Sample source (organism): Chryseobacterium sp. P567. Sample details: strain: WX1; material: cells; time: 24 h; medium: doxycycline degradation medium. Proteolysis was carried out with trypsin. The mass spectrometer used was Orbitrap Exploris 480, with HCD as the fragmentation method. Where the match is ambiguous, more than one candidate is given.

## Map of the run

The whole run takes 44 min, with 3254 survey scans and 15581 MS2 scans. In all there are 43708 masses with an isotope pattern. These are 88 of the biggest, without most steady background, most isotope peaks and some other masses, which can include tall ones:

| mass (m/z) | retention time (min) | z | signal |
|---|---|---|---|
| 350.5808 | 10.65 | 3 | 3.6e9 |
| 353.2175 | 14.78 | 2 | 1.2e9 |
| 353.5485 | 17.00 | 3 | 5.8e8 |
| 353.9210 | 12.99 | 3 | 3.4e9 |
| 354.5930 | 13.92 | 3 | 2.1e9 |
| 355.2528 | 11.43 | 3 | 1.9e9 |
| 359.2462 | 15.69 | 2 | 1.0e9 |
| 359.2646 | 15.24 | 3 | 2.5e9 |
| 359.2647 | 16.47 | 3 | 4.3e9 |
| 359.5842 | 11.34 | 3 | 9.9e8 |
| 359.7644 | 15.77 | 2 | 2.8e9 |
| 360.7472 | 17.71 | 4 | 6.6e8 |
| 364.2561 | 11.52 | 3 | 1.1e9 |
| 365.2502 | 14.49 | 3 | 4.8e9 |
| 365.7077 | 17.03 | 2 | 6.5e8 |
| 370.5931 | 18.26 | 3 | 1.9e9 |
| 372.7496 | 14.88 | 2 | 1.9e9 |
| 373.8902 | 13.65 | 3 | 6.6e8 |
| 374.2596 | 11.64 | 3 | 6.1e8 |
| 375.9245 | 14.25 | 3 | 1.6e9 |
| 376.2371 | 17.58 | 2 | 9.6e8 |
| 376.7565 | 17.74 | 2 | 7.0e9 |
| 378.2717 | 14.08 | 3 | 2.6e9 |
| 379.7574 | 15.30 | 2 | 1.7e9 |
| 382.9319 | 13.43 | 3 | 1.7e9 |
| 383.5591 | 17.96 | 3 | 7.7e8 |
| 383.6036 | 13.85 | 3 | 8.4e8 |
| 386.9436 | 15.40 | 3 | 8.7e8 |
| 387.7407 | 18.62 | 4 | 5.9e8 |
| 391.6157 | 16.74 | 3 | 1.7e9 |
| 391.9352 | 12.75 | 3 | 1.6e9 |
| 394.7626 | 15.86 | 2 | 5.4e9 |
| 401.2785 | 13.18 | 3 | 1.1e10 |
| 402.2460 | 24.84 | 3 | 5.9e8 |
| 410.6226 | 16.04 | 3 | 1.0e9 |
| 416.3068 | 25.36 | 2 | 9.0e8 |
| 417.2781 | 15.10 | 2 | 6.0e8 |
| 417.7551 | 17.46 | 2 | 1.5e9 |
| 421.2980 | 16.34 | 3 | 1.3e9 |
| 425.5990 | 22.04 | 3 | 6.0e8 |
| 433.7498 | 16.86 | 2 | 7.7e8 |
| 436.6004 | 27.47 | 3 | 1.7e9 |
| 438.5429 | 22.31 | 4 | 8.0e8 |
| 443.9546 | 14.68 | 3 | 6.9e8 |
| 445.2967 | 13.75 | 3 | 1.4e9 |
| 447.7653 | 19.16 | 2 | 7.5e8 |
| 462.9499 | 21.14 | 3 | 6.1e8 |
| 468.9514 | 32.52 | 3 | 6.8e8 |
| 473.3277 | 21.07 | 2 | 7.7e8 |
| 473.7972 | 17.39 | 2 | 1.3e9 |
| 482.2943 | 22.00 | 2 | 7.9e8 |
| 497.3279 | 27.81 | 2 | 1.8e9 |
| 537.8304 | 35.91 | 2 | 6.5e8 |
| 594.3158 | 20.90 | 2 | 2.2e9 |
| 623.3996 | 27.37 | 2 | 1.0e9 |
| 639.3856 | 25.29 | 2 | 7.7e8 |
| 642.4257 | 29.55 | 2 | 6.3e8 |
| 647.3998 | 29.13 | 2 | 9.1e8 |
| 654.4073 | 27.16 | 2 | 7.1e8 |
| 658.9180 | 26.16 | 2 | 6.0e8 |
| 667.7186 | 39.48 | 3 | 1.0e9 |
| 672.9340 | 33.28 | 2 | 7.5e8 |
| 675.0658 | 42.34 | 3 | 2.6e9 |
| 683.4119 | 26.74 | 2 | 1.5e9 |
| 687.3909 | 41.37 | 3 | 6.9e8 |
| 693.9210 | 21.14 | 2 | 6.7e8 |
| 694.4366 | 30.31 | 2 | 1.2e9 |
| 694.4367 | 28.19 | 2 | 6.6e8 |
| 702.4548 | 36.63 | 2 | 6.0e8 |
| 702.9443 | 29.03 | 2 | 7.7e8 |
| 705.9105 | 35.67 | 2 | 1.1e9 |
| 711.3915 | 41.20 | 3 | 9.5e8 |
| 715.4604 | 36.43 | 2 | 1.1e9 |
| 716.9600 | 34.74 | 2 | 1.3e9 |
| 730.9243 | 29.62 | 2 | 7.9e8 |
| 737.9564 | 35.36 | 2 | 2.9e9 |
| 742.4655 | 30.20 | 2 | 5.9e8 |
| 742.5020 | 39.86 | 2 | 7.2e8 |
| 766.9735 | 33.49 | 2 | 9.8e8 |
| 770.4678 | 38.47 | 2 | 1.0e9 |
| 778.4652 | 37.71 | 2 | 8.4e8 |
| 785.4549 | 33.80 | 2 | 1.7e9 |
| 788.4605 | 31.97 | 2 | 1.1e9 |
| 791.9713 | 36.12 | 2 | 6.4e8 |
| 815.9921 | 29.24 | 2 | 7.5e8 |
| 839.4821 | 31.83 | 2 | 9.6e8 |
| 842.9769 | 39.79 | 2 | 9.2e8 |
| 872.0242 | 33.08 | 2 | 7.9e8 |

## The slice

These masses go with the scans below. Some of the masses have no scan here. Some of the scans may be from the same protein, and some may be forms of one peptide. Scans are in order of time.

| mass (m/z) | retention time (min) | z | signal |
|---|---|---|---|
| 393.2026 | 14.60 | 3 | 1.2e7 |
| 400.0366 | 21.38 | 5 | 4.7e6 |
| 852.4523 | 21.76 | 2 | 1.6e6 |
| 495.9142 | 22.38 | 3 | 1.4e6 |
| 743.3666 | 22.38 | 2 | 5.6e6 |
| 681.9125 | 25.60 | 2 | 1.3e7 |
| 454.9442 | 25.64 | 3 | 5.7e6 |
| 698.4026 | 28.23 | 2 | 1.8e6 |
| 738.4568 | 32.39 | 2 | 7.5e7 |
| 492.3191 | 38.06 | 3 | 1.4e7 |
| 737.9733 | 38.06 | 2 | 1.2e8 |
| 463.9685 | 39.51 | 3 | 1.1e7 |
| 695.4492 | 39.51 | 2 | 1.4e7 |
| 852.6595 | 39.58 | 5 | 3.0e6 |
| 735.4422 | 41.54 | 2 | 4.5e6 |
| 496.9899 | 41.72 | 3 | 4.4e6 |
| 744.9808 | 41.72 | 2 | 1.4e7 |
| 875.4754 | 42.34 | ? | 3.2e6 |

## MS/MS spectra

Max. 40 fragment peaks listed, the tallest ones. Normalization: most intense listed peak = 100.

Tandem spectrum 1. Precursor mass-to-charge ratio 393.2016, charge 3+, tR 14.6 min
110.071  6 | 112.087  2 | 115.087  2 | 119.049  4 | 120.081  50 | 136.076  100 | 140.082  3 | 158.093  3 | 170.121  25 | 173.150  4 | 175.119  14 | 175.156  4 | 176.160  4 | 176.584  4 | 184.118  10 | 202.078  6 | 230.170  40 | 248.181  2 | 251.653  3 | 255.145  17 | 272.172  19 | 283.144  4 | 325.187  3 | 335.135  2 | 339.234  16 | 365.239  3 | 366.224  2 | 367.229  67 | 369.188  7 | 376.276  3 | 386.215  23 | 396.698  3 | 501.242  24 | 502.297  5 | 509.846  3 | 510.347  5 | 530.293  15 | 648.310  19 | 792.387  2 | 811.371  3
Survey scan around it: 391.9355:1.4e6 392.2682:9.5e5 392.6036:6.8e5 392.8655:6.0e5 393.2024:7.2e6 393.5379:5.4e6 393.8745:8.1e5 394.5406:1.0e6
Top hit: (tmt)-HYFDNPR
Estimated probability: 0.99
Protein: TonB-dependent receptor (EU348_16360, A0A411DQR5, Chryseobacterium indologenes)
Matched peaks:
110.071  6 = immonium H | 112.087  2 = immonium R-17 | 115.087  2 = ? | 119.049  4 = ? | 120.081  50 = immonium F | 136.076  100 = immonium Y | 140.082  3 = ? | 158.093  3 = y1-17 | 170.121  25 = ? | 173.150  4 = ? | 175.119  14 = y1 | 175.156  4 = ? | 176.160  4 = ? | 176.584  4 = ? | 184.118  10 = b1^2+ | 202.078  6 = ? | 230.170  40 = tag ion | 248.181  2 = ? | 251.653  3 = ? | 255.145  17 = y2-17 | 272.172  19 = y2 | 283.144  4 = ? | 325.187  3 = ? | 335.135  2 = ? | 339.234  16 = a1 | 365.239  3 = ? | 366.224  2 = ? | 367.229  67 = b1 | 369.188  7 = y3-17 | 376.276  3 = ? | 386.215  23 = y3 | 396.698  3 = b4^2+ | 501.242  24 = y4 | 502.297  5 = a2 | 509.846  3 = ? | 510.347  5 = ? | 530.293  15 = b2 | 648.310  19 = y5 | 792.387  2 = b4 | 811.371  3 = y6

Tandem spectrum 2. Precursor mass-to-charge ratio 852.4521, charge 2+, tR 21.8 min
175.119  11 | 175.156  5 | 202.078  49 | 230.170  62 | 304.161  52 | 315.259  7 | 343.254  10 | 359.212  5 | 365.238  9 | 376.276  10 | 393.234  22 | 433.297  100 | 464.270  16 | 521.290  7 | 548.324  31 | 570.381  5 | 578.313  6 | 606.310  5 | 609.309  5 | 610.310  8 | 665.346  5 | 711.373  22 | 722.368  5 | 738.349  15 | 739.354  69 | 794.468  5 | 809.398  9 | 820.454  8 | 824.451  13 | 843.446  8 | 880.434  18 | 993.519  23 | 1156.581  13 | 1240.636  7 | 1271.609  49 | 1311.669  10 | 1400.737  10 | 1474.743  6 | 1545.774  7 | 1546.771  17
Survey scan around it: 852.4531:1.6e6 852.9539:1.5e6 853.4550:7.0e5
Top hit: (tmt)-ILNHSIQYSN(deam)ER
Estimated probability: 0.45
Protein: Acyl-CoA dehydrogenase (EU348_21935, A0A411DTL8, Chryseobacterium indologenes), if the peptide is right
Matched peaks:
175.119  11 = y1 | 175.156  5 = ? | 202.078  49 = ? | 230.170  62 = tag ion | 304.161  52 = y2 | 315.259  7 = a1 | 343.254  10 = b1 | 359.212  5 = ? | 365.238  9 = ? | 376.276  10 = ? | 393.234  22 = ? | 433.297  100 = ? | 464.270  16 = ? | 521.290  7 = ? | 548.324  31 = ? | 570.381  5 = b3 | 578.313  6 = ? | 606.310  5 = ? | 609.309  5 = ? | 610.310  8 = ? | 665.346  5 = ? | 711.373  22 = ? | 722.368  5 = ? | 738.349  15 = ? | 739.354  69 = ? | 794.468  5 = b5 | 809.398  9 = ? | 820.454  8 = ? | 824.451  13 = ? | 843.446  8 = p-18^2+ | 880.434  18 = ? | 993.519  23 = ? | 1156.581  13 = ? | 1240.636  7 = ? | 1271.609  49 = ? | 1311.669  10 = ? | 1400.737  10 = b10 | 1474.743  6 = ? | 1545.774  7 = ? | 1546.771  17 = ?

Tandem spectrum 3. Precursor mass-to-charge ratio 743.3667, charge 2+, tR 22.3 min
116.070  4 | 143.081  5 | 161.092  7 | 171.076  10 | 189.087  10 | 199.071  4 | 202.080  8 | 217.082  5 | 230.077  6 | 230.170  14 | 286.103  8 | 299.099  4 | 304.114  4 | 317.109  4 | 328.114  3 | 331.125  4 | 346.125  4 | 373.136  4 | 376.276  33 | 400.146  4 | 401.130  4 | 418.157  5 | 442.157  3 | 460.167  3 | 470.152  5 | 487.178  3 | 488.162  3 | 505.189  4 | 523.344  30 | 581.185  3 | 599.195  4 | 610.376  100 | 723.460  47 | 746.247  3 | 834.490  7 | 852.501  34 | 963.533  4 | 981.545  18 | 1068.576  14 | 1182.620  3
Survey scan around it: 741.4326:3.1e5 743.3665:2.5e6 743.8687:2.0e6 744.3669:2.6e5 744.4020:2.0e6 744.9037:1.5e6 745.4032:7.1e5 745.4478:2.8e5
Top hit: STDNSEEISFK(tmt)
Estimated probability: 0.99
Protein: Methylmalonyl-CoA mutase (EU348_02570, A0A411DI95, Chryseobacterium indologenes)
Matched peaks:
116.070  4 = ? | 143.081  5 = ? | 161.092  7 = a2 | 171.076  10 = b2-18 | 189.087  10 = b2 | 199.071  4 = TD-18 internal | 202.080  8 = ? | 217.082  5 = TD internal | 230.077  6 = DN internal | 230.170  14 = tag ion | 286.103  8 = b3-18 | 299.099  4 = DNS-18 internal | 304.114  4 = b3 | 317.109  4 = DNS internal | 328.114  3 = SEE-18 internal | 331.125  4 = TDN internal | 346.125  4 = SEE internal | 373.136  4 = ? | 376.276  33 = y1 | 400.146  4 = b4-18 | 401.130  4 = b4-17 | 418.157  5 = b4 | 442.157  3 = ? | 460.167  3 = NSEE internal | 470.152  5 = ? | 487.178  3 = b5-18 | 488.162  3 = b5-17 | 505.189  4 = b5 | 523.344  30 = y2 | 581.185  3 = ? | 599.195  4 = ? | 610.376  100 = y3 | 723.460  47 = y4 | 746.247  3 = b7-17 | 834.490  7 = y5-18 | 852.501  34 = y5 | 963.533  4 = y6-18 | 981.545  18 = y6 | 1068.576  14 = y7 | 1182.620  3 = y8

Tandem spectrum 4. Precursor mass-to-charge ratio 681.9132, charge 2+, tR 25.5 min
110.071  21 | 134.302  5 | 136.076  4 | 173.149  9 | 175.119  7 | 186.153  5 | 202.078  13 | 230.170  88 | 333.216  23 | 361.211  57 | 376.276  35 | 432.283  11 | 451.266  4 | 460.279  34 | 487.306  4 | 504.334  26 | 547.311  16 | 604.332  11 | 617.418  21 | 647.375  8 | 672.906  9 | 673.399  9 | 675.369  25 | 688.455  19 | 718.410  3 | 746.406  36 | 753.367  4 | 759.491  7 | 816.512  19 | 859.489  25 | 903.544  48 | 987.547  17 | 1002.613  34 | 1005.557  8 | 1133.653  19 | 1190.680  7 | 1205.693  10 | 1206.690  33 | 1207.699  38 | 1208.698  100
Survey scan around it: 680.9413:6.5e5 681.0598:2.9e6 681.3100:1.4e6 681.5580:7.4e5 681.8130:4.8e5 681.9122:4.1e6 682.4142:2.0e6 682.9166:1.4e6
Top hit: (tmt)-MVSGAALQK(tmt)
Estimated probability: 0.99
Protein: Acyl-CoA dehydrogenase (EU348_21935, A0A411DTL8, Chryseobacterium indologenes)
Matched peaks:
110.071  21 = ? | 134.302  5 = ? | 136.076  4 = ? | 173.149  9 = ? | 175.119  7 = ? | 186.153  5 = ? | 202.078  13 = ? | 230.170  88 = tag ion | 333.216  23 = a1 | 361.211  57 = b1 | 376.276  35 = y1 | 432.283  11 = a2 | 451.266  4 = ? | 460.279  34 = b2 | 487.306  4 = y2-17 | 504.334  26 = y2 | 547.311  16 = b3 | 604.332  11 = b4 | 617.418  21 = y3 | 647.375  8 = a5 | 672.906  9 = p-18^2+ | 673.399  9 = p-17^2+ | 675.369  25 = b5 | 688.455  19 = y4 | 718.410  3 = a6 | 746.406  36 = b6 | 753.367  4 = ? | 759.491  7 = y5 | 816.512  19 = y6 | 859.489  25 = b7 | 903.544  48 = y7 | 987.547  17 = b8 | 1002.613  34 = y8 | 1005.557  8 = ? | 1133.653  19 = ? | 1190.680  7 = ? | 1205.693  10 = ? | 1206.690  33 = ? | 1207.699  38 = ? | 1208.698  100 = ?

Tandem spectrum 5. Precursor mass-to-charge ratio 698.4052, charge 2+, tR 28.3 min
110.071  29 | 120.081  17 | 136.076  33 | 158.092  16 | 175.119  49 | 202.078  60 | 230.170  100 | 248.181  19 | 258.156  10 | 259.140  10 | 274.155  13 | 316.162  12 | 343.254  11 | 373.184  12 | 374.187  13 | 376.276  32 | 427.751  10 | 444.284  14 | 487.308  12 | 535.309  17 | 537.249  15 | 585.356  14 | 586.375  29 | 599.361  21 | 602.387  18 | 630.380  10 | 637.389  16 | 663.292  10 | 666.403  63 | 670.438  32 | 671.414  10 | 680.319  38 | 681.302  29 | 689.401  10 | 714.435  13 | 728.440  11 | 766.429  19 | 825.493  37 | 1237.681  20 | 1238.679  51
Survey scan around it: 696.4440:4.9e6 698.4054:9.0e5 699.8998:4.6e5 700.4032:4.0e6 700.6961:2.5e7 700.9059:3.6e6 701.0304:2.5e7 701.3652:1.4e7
Top hit: no confident match

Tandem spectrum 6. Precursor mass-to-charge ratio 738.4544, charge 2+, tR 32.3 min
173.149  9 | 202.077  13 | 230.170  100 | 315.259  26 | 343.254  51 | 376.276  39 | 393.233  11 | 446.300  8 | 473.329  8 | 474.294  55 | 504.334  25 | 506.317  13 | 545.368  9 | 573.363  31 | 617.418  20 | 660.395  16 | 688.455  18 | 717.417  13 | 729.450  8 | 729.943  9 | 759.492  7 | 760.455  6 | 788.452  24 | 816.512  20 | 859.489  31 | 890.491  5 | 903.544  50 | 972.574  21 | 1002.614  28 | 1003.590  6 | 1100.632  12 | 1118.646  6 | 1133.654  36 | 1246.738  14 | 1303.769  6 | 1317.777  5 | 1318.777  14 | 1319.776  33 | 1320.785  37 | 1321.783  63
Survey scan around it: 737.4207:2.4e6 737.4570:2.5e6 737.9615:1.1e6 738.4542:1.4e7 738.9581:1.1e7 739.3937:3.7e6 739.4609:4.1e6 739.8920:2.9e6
Compared with scan 4, this peptide measures about 113.08 Da heavier. Shared peaks include scan 4's y1, y2, y3, y4, y5, y6, y7 and y8. Shifted by that mass: that scan's b1 to 474.294 (b2 here), b2 to 573.363 (b3 here), b3 to 660.395 (b4 here), b4 to 717.417 (b5 here), b5 to 788.452 (b6 here).
Top hit: (tmt)-LMVSGAALQK(tmt)
Estimated probability: 0.99
Protein: Acyl-CoA dehydrogenase (EU348_21935, A0A411DTL8, Chryseobacterium indologenes)
Matched peaks:
173.149  9 = ? | 202.077  13 = ? | 230.170  100 = tag ion | 315.259  26 = a1 | 343.254  51 = b1 | 376.276  39 = y1 | 393.233  11 = ? | 446.300  8 = a2 | 473.329  8 = ? | 474.294  55 = b2 | 504.334  25 = y2 | 506.317  13 = ? | 545.368  9 = a3 | 573.363  31 = b3 | 617.418  20 = y3 | 660.395  16 = b4 | 688.455  18 = y4 | 717.417  13 = b5 | 729.450  8 = p-18^2+ | 729.943  9 = p-17^2+ | 759.492  7 = y5 | 760.455  6 = a6 | 788.452  24 = b6 | 816.512  20 = y6 | 859.489  31 = b7 | 890.491  5 = ? | 903.544  50 = y7 | 972.574  21 = b8 | 1002.614  28 = y8 | 1003.590  6 = ? | 1100.632  12 = b9 | 1118.646  6 = ? | 1133.654  36 = y9 | 1246.738  14 = ? | 1303.769  6 = ? | 1317.777  5 = ? | 1318.777  14 = ? | 1319.776  33 = ? | 1320.785  37 = ? | 1321.783  63 = ?

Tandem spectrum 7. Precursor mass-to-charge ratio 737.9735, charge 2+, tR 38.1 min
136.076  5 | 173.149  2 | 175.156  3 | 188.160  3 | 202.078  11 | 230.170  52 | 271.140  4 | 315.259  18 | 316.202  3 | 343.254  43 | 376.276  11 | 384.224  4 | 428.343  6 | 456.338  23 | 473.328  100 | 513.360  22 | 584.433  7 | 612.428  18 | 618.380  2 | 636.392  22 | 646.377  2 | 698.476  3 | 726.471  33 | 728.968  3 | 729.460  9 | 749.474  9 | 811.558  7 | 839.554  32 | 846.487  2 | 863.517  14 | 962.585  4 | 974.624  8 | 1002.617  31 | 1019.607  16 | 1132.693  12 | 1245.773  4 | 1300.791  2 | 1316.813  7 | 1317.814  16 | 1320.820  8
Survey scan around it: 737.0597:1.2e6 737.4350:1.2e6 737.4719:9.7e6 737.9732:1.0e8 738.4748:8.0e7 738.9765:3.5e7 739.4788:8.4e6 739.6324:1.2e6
Top hit: (tmt)-LIGVNLYPK(tmt)
Estimated probability: 0.99
Protein: Methylmalonyl-CoA mutase (EU348_02570, A0A411DI95, Chryseobacterium indologenes)
Matched peaks:
136.076  5 = immonium Y | 173.149  2 = ? | 175.156  3 = ? | 188.160  3 = ? | 202.078  11 = ? | 230.170  52 = tag ion | 271.140  4 = GVN internal | 315.259  18 = a1 | 316.202  3 = ? | 343.254  43 = b1 | 376.276  11 = y1 | 384.224  4 = IGVN internal | 428.343  6 = a2 | 456.338  23 = b2 | 473.328  100 = y2 | 513.360  22 = b3 | 584.433  7 = a4 | 612.428  18 = b4 | 618.380  2 = y3-18 | 636.392  22 = y3 | 646.377  2 = ? | 698.476  3 = a5 | 726.471  33 = b5 | 728.968  3 = p-18^2+ | 729.460  9 = p-17^2+ | 749.474  9 = y4 | 811.558  7 = a6 | 839.554  32 = b6 | 846.487  2 = y5-17 | 863.517  14 = y5 | 962.585  4 = y6 | 974.624  8 = a7 | 1002.617  31 = b7 | 1019.607  16 = y7 | 1132.693  12 = y8 | 1245.773  4 = ? | 1300.791  2 = ? | 1316.813  7 = ? | 1317.814  16 = ? | 1320.820  8 = ?

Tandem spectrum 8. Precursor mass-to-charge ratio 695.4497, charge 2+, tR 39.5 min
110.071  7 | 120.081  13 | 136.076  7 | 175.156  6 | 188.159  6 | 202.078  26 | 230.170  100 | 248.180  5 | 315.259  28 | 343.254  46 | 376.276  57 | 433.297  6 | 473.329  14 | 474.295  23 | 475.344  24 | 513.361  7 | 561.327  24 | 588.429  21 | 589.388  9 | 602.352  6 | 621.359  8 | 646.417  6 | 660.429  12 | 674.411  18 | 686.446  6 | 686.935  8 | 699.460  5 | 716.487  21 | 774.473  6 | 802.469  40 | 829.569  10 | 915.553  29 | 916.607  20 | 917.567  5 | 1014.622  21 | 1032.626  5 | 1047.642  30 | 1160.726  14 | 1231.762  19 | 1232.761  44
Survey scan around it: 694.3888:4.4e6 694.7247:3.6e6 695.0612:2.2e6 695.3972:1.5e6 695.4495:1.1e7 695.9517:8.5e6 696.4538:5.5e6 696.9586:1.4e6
Top hit: (tmt)-LMSLQLVK(tmt)
Estimated probability: 0.99
Protein: TonB-dependent receptor (EU348_16360, A0A411DQR5, Chryseobacterium indologenes)
Matched peaks:
110.071  7 = ? | 120.081  13 = ? | 136.076  7 = ? | 175.156  6 = ? | 188.159  6 = ? | 202.078  26 = ? | 230.170  100 = tag ion | 248.180  5 = ? | 315.259  28 = a1 | 343.254  46 = b1 | 376.276  57 = y1 | 433.297  6 = ? | 473.329  14 = ? | 474.295  23 = b2 | 475.344  24 = y2 | 513.361  7 = ? | 561.327  24 = b3 | 588.429  21 = y3 | 589.388  9 = ? | 602.352  6 = ? | 621.359  8 = ? | 646.417  6 = a4 | 660.429  12 = ? | 674.411  18 = b4 | 686.446  6 = p-18^2+ | 686.935  8 = p-17^2+ | 699.460  5 = y4-17 | 716.487  21 = y4 | 774.473  6 = a5 | 802.469  40 = b5 | 829.569  10 = y5 | 915.553  29 = b6 | 916.607  20 = y6 | 917.567  5 = ? | 1014.622  21 = b7 | 1032.626  5 = ? | 1047.642  30 = y7 | 1160.726  14 = ? | 1231.762  19 = ? | 1232.761  44 = ?

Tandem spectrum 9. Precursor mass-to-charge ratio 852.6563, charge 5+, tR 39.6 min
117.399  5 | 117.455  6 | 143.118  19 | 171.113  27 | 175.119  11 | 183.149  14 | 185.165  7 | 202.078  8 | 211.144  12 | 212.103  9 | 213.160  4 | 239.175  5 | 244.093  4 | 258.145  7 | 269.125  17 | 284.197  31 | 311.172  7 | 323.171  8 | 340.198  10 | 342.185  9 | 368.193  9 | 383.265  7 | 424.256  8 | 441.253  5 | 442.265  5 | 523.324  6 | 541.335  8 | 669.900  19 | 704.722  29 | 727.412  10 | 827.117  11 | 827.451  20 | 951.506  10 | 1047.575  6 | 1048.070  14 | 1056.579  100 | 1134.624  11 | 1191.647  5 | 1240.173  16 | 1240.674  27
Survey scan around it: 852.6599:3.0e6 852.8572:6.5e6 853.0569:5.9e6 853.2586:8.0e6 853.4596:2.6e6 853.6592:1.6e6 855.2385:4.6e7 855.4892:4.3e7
Top hit: AVLVSAVTPIMVQNENNPNGVPISVFDDIRNNTAK(tmt)HR
Estimated probability: 0.80
Close rivals: AVLVSAVTPLMVQNENNPNGVPISVFDDIRNNTAK(tmt)HR 0.10
Protein: Alpha/beta hydrolase (EU348_11035, A0A411DMU1, Chryseobacterium indologenes)
Matched peaks (first sequence):
117.399  5 = ? | 117.455  6 = ? | 143.118  19 = a2 | 171.113  27 = b2 | 175.119  11 = y1 | 183.149  14 = PI-28 internal | 185.165  7 = VL-28 internal | 202.078  8 = ? | 211.144  12 = PI internal | 212.103  9 = NP internal | 213.160  4 = VL internal | 239.175  5 = ? | 244.093  4 = NE internal | 258.145  7 = VSA internal | 269.125  17 = PNG internal | 284.197  31 = b3 | 311.172  7 = ? | 323.171  8 = ? | 340.198  10 = ? | 342.185  9 = PIM internal | 368.193  9 = PNGV internal | 383.265  7 = b4 | 424.256  8 = ? | 441.253  5 = PIMV internal | 442.265  5 = ? | 523.324  6 = b6-18 | 541.335  8 = b6 | 669.900  19 = y9^2+ | 704.722  29 = y16^3+ | 727.412  10 = y10^2+ | 827.117  11 = y20^3+ | 827.451  20 = y20^3+ isotope | 951.506  10 = y14^2+ | 1047.575  6 = y16-18^2+ | 1048.070  14 = y16-17^2+ | 1056.579  100 = y16^2+ | 1134.624  11 = y18^2+ | 1191.647  5 = y19^2+ | 1240.173  16 = y20^2+ | 1240.674  27 = y20^2+ isotope

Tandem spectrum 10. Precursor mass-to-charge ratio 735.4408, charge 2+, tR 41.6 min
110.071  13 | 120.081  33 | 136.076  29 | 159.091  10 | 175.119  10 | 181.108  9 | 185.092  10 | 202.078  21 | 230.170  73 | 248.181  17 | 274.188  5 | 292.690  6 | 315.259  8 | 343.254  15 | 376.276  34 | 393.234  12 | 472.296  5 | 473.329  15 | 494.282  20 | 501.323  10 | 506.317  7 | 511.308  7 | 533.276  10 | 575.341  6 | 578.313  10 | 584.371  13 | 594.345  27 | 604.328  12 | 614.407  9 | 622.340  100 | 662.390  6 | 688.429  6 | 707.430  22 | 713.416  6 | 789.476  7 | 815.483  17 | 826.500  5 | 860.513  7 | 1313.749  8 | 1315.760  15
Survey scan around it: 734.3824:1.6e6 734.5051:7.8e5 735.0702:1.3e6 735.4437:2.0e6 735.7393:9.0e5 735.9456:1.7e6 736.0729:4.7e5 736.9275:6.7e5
Top hit: (tmt)-LEFFGSLAK(tmt)
Estimated probability: 0.40
Protein: L-serine dehydratase (AOB46_03555, A0A0N0IYG4, Chryseobacterium indologenes), if the peptide is right
Matched peaks:
110.071  13 = ? | 120.081  33 = immonium F | 136.076  29 = ? | 159.091  10 = ? | 175.119  10 = ? | 181.108  9 = ? | 185.092  10 = ? | 202.078  21 = ? | 230.170  73 = tag ion | 248.181  17 = ? | 274.188  5 = ? | 292.690  6 = ? | 315.259  8 = a1 | 343.254  15 = b1 | 376.276  34 = y1 | 393.234  12 = ? | 472.296  5 = b2 | 473.329  15 = ? | 494.282  20 = ? | 501.323  10 = ? | 506.317  7 = ? | 511.308  7 = ? | 533.276  10 = ? | 575.341  6 = ? | 578.313  10 = ? | 584.371  13 = ? | 594.345  27 = ? | 604.328  12 = ? | 614.407  9 = ? | 622.340  100 = ? | 662.390  6 = ? | 688.429  6 = ? | 707.430  22 = ? | 713.416  6 = ? | 789.476  7 = ? | 815.483  17 = ? | 826.500  5 = ? | 860.513  7 = ? | 1313.749  8 = ? | 1315.760  15 = ?

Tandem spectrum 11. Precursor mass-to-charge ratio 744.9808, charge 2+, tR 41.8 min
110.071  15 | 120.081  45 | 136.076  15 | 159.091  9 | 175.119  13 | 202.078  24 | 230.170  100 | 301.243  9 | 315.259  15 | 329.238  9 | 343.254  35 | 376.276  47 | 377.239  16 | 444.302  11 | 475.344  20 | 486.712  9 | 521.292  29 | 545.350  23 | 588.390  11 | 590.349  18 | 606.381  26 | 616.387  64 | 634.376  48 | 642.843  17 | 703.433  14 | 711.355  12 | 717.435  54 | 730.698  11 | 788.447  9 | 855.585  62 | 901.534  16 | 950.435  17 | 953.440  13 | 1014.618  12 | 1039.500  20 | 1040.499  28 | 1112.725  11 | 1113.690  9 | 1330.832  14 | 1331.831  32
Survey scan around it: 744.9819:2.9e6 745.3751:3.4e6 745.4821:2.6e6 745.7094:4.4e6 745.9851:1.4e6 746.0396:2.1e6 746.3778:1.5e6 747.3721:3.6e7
Top hit: (tmt)-FSGLPGLIVK(tmt)
Estimated probability: 0.99
Protein: GLPGLI family protein (QX233_06515, A0AAJ1R226, Chryseobacterium gambrini)
Matched peaks:
110.071  15 = ? | 120.081  45 = immonium F | 136.076  15 = ? | 159.091  9 = ? | 175.119  13 = ? | 202.078  24 = ? | 230.170  100 = tag ion | 301.243  9 = ? | 315.259  15 = ? | 329.238  9 = ? | 343.254  35 = ? | 376.276  47 = y1 | 377.239  16 = b1 | 444.302  11 = ? | 475.344  20 = y2 | 486.712  9 = ? | 521.292  29 = b3 | 545.350  23 = ? | 588.390  11 = ? | 590.349  18 = ? | 606.381  26 = a4 | 616.387  64 = ? | 634.376  48 = b4 | 642.843  17 = ? | 703.433  14 = ? | 711.355  12 = ? | 717.435  54 = ? | 730.698  11 = ? | 788.447  9 = b6 | 855.585  62 = y6 | 901.534  16 = b7 | 950.435  17 = ? | 953.440  13 = ? | 1014.618  12 = b8 | 1039.500  20 = ? | 1040.499  28 = ? | 1112.725  11 = y9 | 1113.690  9 = b9 | 1330.832  14 = ? | 1331.831  32 = ?

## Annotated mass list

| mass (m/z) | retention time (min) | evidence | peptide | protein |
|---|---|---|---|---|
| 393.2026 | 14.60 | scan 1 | (tmt)-HYFDNPR | TonB-dependent receptor (A0A411DQR5) |
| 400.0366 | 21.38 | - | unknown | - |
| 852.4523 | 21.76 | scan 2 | (tmt)-ILNHSIQYSN(deam)ER (only a guess) | Acyl-CoA dehydrogenase (A0A411DTL8), if the peptide is right |
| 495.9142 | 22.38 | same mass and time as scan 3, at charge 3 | STDNSEEISFK(tmt) | Methylmalonyl-CoA mutase (A0A411DI95) |
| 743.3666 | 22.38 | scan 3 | STDNSEEISFK(tmt) | Methylmalonyl-CoA mutase (A0A411DI95) |
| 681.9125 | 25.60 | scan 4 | (tmt)-MVSGAALQK(tmt) | Acyl-CoA dehydrogenase (A0A411DTL8) |
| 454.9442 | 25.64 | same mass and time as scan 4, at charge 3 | (tmt)-MVSGAALQK(tmt) | Acyl-CoA dehydrogenase (A0A411DTL8) |
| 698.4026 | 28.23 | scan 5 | unknown | - |
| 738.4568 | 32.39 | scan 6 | (tmt)-LMVSGAALQK(tmt) | Acyl-CoA dehydrogenase (A0A411DTL8) |
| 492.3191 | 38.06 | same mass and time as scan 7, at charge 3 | (tmt)-LIGVNLYPK(tmt) | Methylmalonyl-CoA mutase (A0A411DI95) |
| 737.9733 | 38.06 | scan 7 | (tmt)-LIGVNLYPK(tmt) | Methylmalonyl-CoA mutase (A0A411DI95) |
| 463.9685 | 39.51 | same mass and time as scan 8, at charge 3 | (tmt)-LMSLQLVK(tmt) | TonB-dependent receptor (A0A411DQR5) |
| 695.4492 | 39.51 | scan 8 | (tmt)-LMSLQLVK(tmt) | TonB-dependent receptor (A0A411DQR5) |
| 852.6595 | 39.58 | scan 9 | AVLVSAVTPIMVQNENNPNGVPISVFDDIRNNTAK(tmt)HR (I or L uncertain) | Alpha/beta hydrolase (A0A411DMU1) |
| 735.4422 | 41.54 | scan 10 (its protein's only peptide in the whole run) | (tmt)-LEFFGSLAK(tmt) (only a guess) | L-serine dehydratase (A0A0N0IYG4), if the peptide is right (rests on one peptide) |
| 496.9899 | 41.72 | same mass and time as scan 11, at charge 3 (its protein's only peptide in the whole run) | (tmt)-FSGLPGLIVK(tmt) | GLPGLI family protein (A0AAJ1R226) (rests on one peptide) |
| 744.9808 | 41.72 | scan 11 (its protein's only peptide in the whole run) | (tmt)-FSGLPGLIVK(tmt) | GLPGLI family protein (A0AAJ1R226) (rests on one peptide) |
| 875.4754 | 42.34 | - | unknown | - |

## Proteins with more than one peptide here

- Scans 1 and 8: 2 peptides of TonB-dependent receptor (EU348_16360, A0A411DQR5, Chryseobacterium indologenes). These scans cover residues 170-176 and 210-217 of its 475 residues.
- Scans 3 and 7: 2 peptides of Methylmalonyl-CoA mutase (EU348_02570, A0A411DI95, Chryseobacterium indologenes). These scans cover residues 264-274 and 353-361 of its 387 residues.
- Scans 4 and 6: 2 peptides of Acyl-CoA dehydrogenase (EU348_21935, A0A411DTL8, Chryseobacterium indologenes). These scans cover residues 472-481 of its 591 residues. Scan 2 may belong here too.